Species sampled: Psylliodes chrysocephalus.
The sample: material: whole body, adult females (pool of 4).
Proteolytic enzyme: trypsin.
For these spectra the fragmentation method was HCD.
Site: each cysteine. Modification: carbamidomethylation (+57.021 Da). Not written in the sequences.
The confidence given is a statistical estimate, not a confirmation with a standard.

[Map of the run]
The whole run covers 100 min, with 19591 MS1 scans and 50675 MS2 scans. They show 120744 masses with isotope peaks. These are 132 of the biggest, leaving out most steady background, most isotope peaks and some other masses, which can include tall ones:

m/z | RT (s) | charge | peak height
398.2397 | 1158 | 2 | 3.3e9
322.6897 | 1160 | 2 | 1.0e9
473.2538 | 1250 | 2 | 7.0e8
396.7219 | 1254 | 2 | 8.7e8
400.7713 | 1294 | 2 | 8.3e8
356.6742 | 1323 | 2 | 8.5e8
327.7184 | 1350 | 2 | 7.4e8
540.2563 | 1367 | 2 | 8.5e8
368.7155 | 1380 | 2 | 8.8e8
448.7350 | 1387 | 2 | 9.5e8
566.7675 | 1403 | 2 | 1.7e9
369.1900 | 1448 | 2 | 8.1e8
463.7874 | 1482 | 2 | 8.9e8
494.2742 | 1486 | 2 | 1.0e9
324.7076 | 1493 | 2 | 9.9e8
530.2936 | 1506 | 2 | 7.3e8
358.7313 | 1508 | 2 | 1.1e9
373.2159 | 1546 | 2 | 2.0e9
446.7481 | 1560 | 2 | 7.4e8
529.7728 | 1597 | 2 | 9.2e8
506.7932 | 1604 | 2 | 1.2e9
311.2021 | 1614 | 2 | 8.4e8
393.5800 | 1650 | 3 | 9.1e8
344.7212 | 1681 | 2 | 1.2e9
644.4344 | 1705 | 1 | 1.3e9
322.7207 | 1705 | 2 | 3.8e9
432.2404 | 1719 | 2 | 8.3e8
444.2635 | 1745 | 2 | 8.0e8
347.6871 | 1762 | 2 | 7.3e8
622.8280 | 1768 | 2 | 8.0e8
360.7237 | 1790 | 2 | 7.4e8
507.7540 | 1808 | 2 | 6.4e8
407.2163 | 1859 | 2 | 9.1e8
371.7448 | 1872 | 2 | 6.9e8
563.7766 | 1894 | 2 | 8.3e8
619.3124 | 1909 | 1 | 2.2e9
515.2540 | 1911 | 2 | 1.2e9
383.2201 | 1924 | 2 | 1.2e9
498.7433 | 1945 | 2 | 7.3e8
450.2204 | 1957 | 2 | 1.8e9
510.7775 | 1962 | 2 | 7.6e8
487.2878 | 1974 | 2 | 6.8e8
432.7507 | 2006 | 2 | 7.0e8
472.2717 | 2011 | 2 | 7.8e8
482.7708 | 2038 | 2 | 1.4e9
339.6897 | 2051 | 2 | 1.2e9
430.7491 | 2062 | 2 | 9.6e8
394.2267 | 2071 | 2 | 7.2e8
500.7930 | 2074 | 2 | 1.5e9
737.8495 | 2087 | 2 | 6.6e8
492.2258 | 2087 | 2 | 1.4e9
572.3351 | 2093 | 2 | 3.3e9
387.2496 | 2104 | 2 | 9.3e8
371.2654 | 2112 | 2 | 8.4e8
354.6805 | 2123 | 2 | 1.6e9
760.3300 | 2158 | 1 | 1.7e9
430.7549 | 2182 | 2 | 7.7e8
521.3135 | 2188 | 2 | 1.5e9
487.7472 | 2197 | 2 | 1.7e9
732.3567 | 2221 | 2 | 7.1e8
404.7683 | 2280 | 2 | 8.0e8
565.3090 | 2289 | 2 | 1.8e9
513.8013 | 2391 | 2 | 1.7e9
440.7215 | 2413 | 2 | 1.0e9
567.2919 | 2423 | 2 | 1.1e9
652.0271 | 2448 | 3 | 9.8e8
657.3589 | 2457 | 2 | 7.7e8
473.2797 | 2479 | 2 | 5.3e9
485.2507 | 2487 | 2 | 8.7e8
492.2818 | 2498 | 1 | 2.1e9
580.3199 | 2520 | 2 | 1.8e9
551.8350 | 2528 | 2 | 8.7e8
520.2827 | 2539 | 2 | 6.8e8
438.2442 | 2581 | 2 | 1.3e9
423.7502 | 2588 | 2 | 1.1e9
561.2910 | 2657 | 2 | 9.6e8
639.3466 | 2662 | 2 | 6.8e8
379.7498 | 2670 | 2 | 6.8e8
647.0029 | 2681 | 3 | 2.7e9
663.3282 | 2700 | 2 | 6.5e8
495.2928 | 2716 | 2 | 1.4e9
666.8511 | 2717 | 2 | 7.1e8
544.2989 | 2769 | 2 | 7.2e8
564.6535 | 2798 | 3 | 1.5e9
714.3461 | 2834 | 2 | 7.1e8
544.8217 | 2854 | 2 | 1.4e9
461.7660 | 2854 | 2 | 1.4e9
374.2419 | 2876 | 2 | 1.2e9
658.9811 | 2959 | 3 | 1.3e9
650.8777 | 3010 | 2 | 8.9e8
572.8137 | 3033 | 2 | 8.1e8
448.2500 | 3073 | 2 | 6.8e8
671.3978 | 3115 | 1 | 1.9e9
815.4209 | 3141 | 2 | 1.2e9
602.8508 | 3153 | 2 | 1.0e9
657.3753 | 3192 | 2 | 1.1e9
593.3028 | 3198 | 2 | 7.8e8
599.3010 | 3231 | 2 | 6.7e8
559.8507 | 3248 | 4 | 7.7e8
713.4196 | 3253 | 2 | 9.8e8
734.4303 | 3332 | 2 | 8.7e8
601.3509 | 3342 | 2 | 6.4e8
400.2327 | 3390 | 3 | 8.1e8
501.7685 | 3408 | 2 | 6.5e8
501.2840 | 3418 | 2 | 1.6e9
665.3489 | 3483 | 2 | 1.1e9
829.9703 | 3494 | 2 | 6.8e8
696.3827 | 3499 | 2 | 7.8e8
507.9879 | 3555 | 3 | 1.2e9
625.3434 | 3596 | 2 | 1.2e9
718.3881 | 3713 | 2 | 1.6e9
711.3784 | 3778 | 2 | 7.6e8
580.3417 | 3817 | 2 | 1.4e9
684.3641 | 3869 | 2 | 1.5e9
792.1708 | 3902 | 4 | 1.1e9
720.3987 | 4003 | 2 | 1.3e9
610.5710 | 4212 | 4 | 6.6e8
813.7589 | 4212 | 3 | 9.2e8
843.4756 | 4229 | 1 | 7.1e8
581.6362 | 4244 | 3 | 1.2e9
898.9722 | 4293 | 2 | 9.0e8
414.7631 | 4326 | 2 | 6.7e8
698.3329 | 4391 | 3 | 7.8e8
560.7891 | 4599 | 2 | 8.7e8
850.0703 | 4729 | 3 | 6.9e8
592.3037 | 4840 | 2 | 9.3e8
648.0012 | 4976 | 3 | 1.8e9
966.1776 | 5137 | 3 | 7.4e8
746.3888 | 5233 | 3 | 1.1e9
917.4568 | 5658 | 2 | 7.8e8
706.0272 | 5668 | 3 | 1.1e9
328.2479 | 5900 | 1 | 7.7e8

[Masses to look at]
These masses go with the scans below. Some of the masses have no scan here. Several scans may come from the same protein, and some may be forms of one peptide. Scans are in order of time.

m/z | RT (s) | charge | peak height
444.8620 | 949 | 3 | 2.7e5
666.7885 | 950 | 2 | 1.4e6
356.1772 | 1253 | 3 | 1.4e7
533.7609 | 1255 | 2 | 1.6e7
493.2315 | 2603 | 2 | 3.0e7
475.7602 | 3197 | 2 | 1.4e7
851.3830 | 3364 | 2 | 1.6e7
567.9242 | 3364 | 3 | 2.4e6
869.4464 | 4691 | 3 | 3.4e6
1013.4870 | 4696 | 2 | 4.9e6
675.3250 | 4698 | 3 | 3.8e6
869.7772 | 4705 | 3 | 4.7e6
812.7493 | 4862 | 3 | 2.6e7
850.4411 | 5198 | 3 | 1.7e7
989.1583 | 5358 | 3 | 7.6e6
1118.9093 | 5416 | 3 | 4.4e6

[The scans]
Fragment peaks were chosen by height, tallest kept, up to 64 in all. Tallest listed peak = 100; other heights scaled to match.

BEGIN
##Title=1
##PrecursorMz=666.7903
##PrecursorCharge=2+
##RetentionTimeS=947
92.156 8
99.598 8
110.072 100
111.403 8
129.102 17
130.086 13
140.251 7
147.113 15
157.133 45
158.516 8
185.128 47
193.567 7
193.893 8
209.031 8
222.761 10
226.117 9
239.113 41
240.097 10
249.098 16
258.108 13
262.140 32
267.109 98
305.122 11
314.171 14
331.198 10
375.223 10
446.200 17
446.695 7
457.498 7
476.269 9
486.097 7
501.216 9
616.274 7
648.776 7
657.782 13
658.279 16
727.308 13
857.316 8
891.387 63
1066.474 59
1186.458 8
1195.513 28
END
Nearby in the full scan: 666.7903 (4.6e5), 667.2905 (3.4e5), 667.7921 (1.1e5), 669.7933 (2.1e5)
Top hit: HESENMETLDK
Confidence: very high
Other candidates: -
Source protein: Uncharacterized protein (PSYICH_LOCUS13042, A0A9P0GF13)
Peak labels:
immonium H 110.072
y1-H2O 129.102
y1-NH3 130.086
y1 147.113
a2 239.113
b2-H2O 249.098
y2 262.140
b2 267.109
y3 375.223
y4 476.269
p-H2O(2+) 657.782
p-NH3(2+) 658.279
b7 857.316
y9 1066.474
b10 1186.458
y10 1195.513

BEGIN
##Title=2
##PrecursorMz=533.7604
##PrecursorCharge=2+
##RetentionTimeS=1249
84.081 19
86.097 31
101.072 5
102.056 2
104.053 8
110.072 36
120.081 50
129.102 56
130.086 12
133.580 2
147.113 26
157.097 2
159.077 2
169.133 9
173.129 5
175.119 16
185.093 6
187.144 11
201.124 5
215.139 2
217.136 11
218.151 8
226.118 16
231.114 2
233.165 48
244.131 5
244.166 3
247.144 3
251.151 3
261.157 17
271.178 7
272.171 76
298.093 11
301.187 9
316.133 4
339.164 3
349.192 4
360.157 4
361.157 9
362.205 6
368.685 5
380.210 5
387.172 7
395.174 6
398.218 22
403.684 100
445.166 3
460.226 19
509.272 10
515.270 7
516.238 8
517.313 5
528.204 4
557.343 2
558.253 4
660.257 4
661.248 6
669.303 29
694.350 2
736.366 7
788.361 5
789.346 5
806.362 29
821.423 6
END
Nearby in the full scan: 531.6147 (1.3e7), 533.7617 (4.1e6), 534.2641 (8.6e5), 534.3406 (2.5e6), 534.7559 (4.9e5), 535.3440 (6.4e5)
Top hit: FLHCFTNK
Confidence: very high
Other candidates: -
Source protein: Uncharacterized protein (PSYICH_LOCUS13042, A0A9P0GF13)
Peak labels:
immonium K-NH3 84.081
immonium L/I 86.097
immonium H 110.072
immonium F 120.081
y1-H2O 129.102
y1-NH3 130.086
y1 147.113
a2 233.165
y2-NH3 244.131
internal-LH 251.151
b2 261.157
y3 362.205
b3-H2O 380.210
y6-NH3(2+) 395.174
b3 398.218
b6(2+) 403.684
internal-HCF 445.166
y7(2+) 460.226
y4 509.272
b4 558.253
y5 669.303
b6-H2O 788.361
y6-NH3 789.346
b6 806.362

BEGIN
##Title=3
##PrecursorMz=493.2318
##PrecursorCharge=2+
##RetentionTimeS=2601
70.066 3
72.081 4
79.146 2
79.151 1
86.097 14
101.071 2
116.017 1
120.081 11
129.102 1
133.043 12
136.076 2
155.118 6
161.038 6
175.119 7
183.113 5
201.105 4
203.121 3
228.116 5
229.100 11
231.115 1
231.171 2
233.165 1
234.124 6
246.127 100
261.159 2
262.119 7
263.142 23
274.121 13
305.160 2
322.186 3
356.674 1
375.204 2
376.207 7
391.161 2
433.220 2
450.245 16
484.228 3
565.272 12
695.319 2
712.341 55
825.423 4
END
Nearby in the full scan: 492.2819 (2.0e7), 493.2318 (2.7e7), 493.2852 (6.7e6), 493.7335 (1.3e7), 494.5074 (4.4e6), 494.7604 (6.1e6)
Top hit: CIFDQFR
Confidence: very high
Other candidates: -
Source protein: Uncharacterized protein (PSYICH_LOCUS13042, A0A9P0GF13)
Peak labels:
immonium L/I 86.097
immonium Q 101.071
immonium F 120.081
a1 133.043
y1 175.119
internal-IF-CO 233.165
a2 246.127
internal-IF 261.159
b2 274.121
y2-NH3 305.160
y2 322.186
y5(2+) 356.674
internal-FDQ 391.161
y3-NH3 433.220
y3 450.245
p-H2O(2+) 484.228
y4 565.272
y5-NH3 695.319
y5 712.341
y6 825.423

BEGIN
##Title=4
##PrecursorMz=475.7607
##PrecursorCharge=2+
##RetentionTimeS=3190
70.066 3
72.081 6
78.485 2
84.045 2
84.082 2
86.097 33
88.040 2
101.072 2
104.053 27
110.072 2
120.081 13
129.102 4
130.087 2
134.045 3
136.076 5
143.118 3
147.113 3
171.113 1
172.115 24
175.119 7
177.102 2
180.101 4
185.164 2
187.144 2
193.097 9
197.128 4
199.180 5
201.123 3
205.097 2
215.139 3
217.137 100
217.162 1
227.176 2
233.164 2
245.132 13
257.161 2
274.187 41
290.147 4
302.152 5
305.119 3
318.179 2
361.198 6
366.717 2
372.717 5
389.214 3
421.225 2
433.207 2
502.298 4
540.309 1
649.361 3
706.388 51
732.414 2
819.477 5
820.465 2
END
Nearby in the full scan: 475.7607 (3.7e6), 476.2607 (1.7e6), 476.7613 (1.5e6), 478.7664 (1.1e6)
Top hit: MIGFLDVR
Confidence: very high
Other candidates: -
Source protein: Uncharacterized protein (PSYICH_LOCUS13042, A0A9P0GF13)
Peak labels:
immonium V 72.081
immonium L/I 86.097
immonium D 88.040
immonium M 104.053
immonium F 120.081
internal-IG-CO 143.118
internal-IG 171.113
y1 175.119
internal-GF-CO 177.102
internal-GF 205.097
a2 217.137
b2 245.132
y2-NH3 257.161
y2 274.187
b3 302.152
internal-IGF 318.179
y3 389.214
internal-GFLD 433.207
y4 502.298
y5 649.361
y6 706.388
y7 819.477

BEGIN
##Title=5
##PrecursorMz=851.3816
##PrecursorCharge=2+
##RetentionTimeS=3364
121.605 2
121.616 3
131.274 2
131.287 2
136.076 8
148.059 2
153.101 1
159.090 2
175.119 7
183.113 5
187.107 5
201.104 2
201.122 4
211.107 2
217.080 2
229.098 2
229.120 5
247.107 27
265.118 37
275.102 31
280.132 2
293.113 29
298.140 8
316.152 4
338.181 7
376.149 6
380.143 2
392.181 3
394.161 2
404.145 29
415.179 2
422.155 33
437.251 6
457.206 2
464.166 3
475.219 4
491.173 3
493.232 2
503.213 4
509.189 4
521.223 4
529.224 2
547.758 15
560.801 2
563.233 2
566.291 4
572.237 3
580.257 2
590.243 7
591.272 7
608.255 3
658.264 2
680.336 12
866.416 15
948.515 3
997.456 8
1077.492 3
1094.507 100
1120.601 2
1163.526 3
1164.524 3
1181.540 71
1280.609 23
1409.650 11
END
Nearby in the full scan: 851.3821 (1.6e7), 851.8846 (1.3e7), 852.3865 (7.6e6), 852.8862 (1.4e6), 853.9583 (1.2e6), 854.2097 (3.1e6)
Top hit: EYEVSPMWNEVYR
Confidence: very high
Other candidates: -
Source protein: Uncharacterized protein (PSYICH_LOCUS13042, A0A9P0GF13)
Peak labels:
immonium Y 136.076
immonium W 159.090
y1 175.119
internal-VS 187.107
a2 265.118
b2-H2O 275.102
b2 293.113
internal-EVS-H2O 298.140
internal-EVS 316.152
y2 338.181
internal-YEV 392.181
a3 394.161
b3-H2O 404.145
internal-PMW 415.179
b3 422.155
y3 437.251
a4 493.232
b4-H2O 503.213
b4 521.223
internal-PMWN 529.224
y8(2+) 547.758
y4 566.291
a5 580.257
b5-H2O 590.243
y9(2+) 591.272
b5 608.255
internal-PMWNE 658.264
y5 680.336
y6 866.416
y7 997.456
y8 1094.507
y9-H2O 1163.526
y9-NH3 1164.524
y9 1181.540
y10 1280.609
y11 1409.650

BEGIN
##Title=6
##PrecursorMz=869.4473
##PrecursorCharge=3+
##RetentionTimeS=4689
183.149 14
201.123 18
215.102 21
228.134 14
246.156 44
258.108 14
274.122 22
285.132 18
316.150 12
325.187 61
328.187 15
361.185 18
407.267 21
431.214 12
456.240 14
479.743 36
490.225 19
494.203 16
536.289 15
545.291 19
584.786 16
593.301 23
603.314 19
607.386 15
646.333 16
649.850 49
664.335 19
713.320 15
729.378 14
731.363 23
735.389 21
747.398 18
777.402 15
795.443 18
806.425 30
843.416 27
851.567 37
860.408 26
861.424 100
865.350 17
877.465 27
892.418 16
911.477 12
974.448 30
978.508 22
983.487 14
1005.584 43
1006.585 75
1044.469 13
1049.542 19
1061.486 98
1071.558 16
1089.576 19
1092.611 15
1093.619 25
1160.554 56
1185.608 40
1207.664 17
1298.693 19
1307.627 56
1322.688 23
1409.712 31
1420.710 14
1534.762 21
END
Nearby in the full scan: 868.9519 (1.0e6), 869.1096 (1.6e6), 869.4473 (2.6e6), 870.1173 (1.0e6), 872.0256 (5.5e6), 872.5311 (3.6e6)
Top hit: HFFLTTNPLNIFVSNEQLEDAR with an M+1 precursor
Confidence: high
Other candidates: -
Source protein: Sidoreflexin (PSYICH_LOCUS658, A0A9P0CI27)
Peak labels:
internal-LN 228.134
y2 246.156
internal-EQ 258.108
b2 285.132
internal-NPL 325.187
y3 361.185
b7(2+) 431.214
b8(2+) 479.743
y4 490.225
b9(2+) 536.289
b4 545.291
b10-NH3(2+) 584.786
b10(2+) 593.301
y5 603.314
b5 646.333
b11(2+) 649.850
b6-H2O 729.378
y6 731.363
b7-H2O 843.416
y7 860.408
b7 861.424
y8 974.448
y9-NH3 1044.469
b18-H2O(2+) 1049.542
y9 1061.486
b9 1071.558
y10 1160.554
b10 1185.608
b11 1298.693
y11 1307.627
y12 1420.710
y13 1534.762

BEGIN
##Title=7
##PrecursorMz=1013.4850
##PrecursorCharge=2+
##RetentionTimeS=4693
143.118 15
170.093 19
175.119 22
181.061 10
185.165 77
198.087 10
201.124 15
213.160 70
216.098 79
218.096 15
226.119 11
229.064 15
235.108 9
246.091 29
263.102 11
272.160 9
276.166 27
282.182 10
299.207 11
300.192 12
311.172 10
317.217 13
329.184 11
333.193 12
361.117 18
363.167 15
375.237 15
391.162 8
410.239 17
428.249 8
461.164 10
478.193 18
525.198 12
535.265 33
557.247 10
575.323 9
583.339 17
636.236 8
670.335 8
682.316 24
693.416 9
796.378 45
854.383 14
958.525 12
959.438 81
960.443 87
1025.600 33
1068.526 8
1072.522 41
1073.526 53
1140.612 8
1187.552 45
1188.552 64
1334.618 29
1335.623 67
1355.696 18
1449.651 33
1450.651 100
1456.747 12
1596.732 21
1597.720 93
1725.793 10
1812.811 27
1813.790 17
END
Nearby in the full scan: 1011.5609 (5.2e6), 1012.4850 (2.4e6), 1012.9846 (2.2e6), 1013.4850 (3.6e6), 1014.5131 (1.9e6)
Top hit: VLSQFDFDIYNFCVTR with an M+2 precursor
Confidence: very high
Other candidates: -
Source protein: Uncharacterized protein (PSYICH_LOCUS13042, A0A9P0GF13)
Peak labels:
y1 175.119
a2 185.165
b2 213.160
y2 276.166
b3-H2O 282.182
b3 300.192
internal-LSQ-H2O 311.172
internal-LSQ 329.184
internal-SQF 363.167
y3 375.237
internal-QFD 391.162
b4-H2O 410.239
b4 428.249
internal-SQFD 478.193
internal-FDFD 525.198
y4 535.265
b5 575.323
y6 796.378
y13-NH3(2+) 854.383
y7 959.438
y7 isotope 960.443
y8 1072.522
y8 isotope 1073.526
y9 1187.552
y9 isotope 1188.552
y10 1334.618
y10 isotope 1335.623
y11 1449.651
y11 isotope 1450.651
y12 1596.732

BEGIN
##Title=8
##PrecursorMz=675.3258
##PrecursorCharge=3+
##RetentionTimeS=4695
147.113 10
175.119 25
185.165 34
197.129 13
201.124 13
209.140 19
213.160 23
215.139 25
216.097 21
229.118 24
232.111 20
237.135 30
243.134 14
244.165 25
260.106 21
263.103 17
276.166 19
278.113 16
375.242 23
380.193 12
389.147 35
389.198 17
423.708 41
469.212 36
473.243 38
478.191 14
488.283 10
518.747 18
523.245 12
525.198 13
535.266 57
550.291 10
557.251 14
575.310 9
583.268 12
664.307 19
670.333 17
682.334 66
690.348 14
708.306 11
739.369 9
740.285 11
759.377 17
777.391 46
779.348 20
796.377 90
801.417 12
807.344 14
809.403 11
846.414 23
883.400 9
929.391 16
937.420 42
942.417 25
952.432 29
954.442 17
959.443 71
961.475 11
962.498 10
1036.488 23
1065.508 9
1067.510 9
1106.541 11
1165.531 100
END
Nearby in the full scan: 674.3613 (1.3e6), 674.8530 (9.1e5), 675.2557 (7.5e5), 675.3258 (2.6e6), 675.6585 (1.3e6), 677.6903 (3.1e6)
Top hit: VLSQFDFDIYNFCVTR
Confidence: very high
Other candidates: -
Source protein: Uncharacterized protein (PSYICH_LOCUS13042, A0A9P0GF13)
Peak labels:
y1 175.119
a2 185.165
b2 213.160
y2 276.166
internal-SQFD 478.191
internal-FDFD 525.198
y4 535.266
y5 682.334
b6 690.348
y6-NH3 779.348
y6 796.377
y7-NH3 942.417
b8 952.432
y15-NH3(2+) 954.442
y7 959.443

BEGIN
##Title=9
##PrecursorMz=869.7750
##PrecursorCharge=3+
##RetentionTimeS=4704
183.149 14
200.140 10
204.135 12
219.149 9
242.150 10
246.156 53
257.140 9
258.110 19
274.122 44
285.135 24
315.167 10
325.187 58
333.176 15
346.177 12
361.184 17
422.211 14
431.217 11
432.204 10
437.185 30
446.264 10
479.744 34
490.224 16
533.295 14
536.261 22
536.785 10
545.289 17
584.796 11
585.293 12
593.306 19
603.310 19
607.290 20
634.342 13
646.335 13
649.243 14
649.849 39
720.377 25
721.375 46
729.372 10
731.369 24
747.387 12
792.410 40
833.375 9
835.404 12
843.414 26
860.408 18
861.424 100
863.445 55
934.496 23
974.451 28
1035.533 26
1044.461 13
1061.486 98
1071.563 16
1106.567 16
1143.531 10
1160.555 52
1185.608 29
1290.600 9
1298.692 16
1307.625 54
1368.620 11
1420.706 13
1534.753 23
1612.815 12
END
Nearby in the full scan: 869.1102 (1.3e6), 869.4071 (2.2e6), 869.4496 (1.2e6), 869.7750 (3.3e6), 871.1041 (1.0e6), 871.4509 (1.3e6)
Top hit: HFFLTTNPLNIFVSNEQLEDAR with an M+2 precursor
Confidence: very high
Other candidates: -
Source protein: Sidoreflexin (PSYICH_LOCUS658, A0A9P0CI27)
Peak labels:
internal-QL 242.150
y2 246.156
a2 257.140
internal-EQ 258.110
b2 285.135
internal-NPL 325.187
y3 361.184
b7-H2O(2+) 422.211
b7(2+) 431.217
b3 432.204
b8(2+) 479.744
y4 490.224
b4 545.289
b10-NH3(2+) 584.796
b10-NH3(2+) isotope 585.293
b10(2+) 593.306
y5 603.310
b5 646.335
b11(2+) 649.849
b6-H2O 729.372
y6 731.369
b6 747.387
b7-H2O 843.414
y7 860.408
b7 861.424
y8 974.451
y9-NH3 1044.461
y9 1061.486
b9 1071.563
y10-NH3 1143.531
y10 1160.555
b10 1185.608
y11-NH3 1290.600
b11 1298.692
y11 1307.625
y12 1420.706
y13 1534.753

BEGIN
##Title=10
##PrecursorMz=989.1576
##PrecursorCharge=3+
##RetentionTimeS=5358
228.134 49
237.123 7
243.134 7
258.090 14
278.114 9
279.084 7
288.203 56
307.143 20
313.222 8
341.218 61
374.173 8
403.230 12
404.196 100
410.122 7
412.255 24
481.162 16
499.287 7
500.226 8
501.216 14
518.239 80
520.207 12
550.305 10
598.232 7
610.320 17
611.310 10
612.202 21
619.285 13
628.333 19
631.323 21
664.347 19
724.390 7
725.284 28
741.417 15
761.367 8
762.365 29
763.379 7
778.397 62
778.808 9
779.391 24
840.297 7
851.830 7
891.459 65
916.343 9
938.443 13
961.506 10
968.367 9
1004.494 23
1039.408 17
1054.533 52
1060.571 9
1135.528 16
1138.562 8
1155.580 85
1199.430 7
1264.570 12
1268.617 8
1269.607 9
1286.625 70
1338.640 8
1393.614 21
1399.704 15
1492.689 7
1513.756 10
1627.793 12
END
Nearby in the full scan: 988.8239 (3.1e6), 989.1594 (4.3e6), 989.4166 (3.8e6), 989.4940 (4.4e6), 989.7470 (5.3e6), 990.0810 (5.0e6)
Top hit: NLLASEIGYVNYNNLMTYLNNFDLR with an M+1 precursor
Confidence: high
Other candidates: -
Source protein: Uncharacterized protein (PSYICH_LOCUS13042, A0A9P0GF13)
Peak labels:
b2 228.134
internal-EI 243.134
internal-NY 278.114
y2 288.203
a3 313.222
b3 341.218
y3 403.230
b4 412.255
b5 499.287
y4 550.305
b6-H2O 610.320
b6-NH3 611.310
b6 628.333
y5 664.347
b7-NH3 724.390
b7 741.417
y6-NH3 761.367
y6-NH3 isotope 762.365
y6 778.397
y7 891.459
b9 961.506
y8 1054.533
b10 1060.571
y9-NH3 1138.562
y9 1155.580
y10-H2O 1268.617
y10-NH3 1269.607
y10 1286.625
y11 1399.704
y12 1513.756
y13 1627.793

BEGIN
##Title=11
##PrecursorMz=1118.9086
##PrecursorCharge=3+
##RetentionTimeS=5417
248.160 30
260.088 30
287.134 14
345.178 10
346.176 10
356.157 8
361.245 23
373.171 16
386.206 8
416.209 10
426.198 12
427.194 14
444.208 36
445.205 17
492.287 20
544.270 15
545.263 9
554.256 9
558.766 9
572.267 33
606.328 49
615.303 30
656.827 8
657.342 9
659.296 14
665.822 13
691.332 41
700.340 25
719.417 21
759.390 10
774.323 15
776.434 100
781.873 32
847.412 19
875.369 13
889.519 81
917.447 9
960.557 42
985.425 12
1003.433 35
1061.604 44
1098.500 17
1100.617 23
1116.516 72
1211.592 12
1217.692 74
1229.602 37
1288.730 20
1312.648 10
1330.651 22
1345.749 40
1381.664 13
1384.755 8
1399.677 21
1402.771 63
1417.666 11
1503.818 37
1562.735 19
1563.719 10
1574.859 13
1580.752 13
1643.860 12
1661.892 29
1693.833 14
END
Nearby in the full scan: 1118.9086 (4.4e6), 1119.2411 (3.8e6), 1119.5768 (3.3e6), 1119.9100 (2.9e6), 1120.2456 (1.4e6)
Top hit: SGDLAQSDTQILTSYISATGGAVGTALGLNMLTK
Confidence: very high
Other candidates: -
Source protein: Sidoreflexin (PSYICH_LOCUS658, A0A9P0CI27)
Peak labels:
y2 248.160
b3 260.088
internal-AQS 287.134
a4 345.178
y3 361.245
b4 373.171
b5-H2O 426.198
b5 444.208
y4 492.287
a6 544.270
b6-H2O 554.256
b6 572.267
y5 606.328
b7 659.296
y6 719.417
b8 774.323
y7 776.434
b9 875.369
y8 889.519
y9 960.557
b10-H2O 985.425
b10 1003.433
y10 1061.604
b11-H2O 1098.500
y11-H2O 1100.617
b11 1116.516
b12-H2O 1211.592
y12 1217.692
b12 1229.602
y13 1288.730
b13-H2O 1312.648
b13 1330.651
y14 1345.749
y15-H2O 1384.755
b14-H2O 1399.677
y15 1402.771
y16 1503.818
b15-H2O 1562.735
b15-NH3 1563.719
y17 1574.859
b15 1580.752
y18 1661.892
b16 1693.833

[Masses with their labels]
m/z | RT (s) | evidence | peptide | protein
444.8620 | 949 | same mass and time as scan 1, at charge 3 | HESENMETLDK | Uncharacterized protein (A0A9P0GF13)
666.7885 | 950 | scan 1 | HESENMETLDK | Uncharacterized protein (A0A9P0GF13)
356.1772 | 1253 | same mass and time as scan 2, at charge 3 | FLHCFTNK | Uncharacterized protein (A0A9P0GF13)
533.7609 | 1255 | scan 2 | FLHCFTNK | Uncharacterized protein (A0A9P0GF13)
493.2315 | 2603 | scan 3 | CIFDQFR | Uncharacterized protein (A0A9P0GF13)
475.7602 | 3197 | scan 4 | MIGFLDVR | Uncharacterized protein (A0A9P0GF13)
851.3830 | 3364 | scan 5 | EYEVSPMWNEVYR | Uncharacterized protein (A0A9P0GF13)
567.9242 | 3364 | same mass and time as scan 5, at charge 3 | EYEVSPMWNEVYR | Uncharacterized protein (A0A9P0GF13)
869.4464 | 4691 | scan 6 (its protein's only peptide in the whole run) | HFFLTTNPLNIFVSNEQLEDAR with an M+1 precursor | Sidoreflexin (A0A9P0CI27) (rests on one peptide)
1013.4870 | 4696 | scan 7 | VLSQFDFDIYNFCVTR with an M+2 precursor | Uncharacterized protein (A0A9P0GF13)
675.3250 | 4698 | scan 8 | VLSQFDFDIYNFCVTR | Uncharacterized protein (A0A9P0GF13)
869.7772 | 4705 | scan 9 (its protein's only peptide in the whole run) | HFFLTTNPLNIFVSNEQLEDAR with an M+2 precursor | Sidoreflexin (A0A9P0CI27) (rests on one peptide)
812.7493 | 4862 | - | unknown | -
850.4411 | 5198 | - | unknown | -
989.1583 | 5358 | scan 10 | NLLASEIGYVNYNNLMTYLNNFDLR with an M+1 precursor | Uncharacterized protein (A0A9P0GF13)
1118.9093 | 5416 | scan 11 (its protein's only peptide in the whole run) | SGDLAQSDTQILTSYISATGGAVGTALGLNMLTK | Sidoreflexin (A0A9P0CI27) (rests on one peptide)

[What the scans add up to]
- Scans 1, 2, 3, 4, 5, 7, 8 and 10: 7 peptides of Uncharacterized protein (PSYICH_LOCUS13042, A0A9P0GF13). These scans cover residues 34-49, 60-67, 75-118 and 136-155 of its 158 residues.
- Scans 6, 9 and 11: 2 peptides of Sidoreflexin (PSYICH_LOCUS658, A0A9P0CI27). These scans cover residues 28-49 and 139-172 of its 325 residues.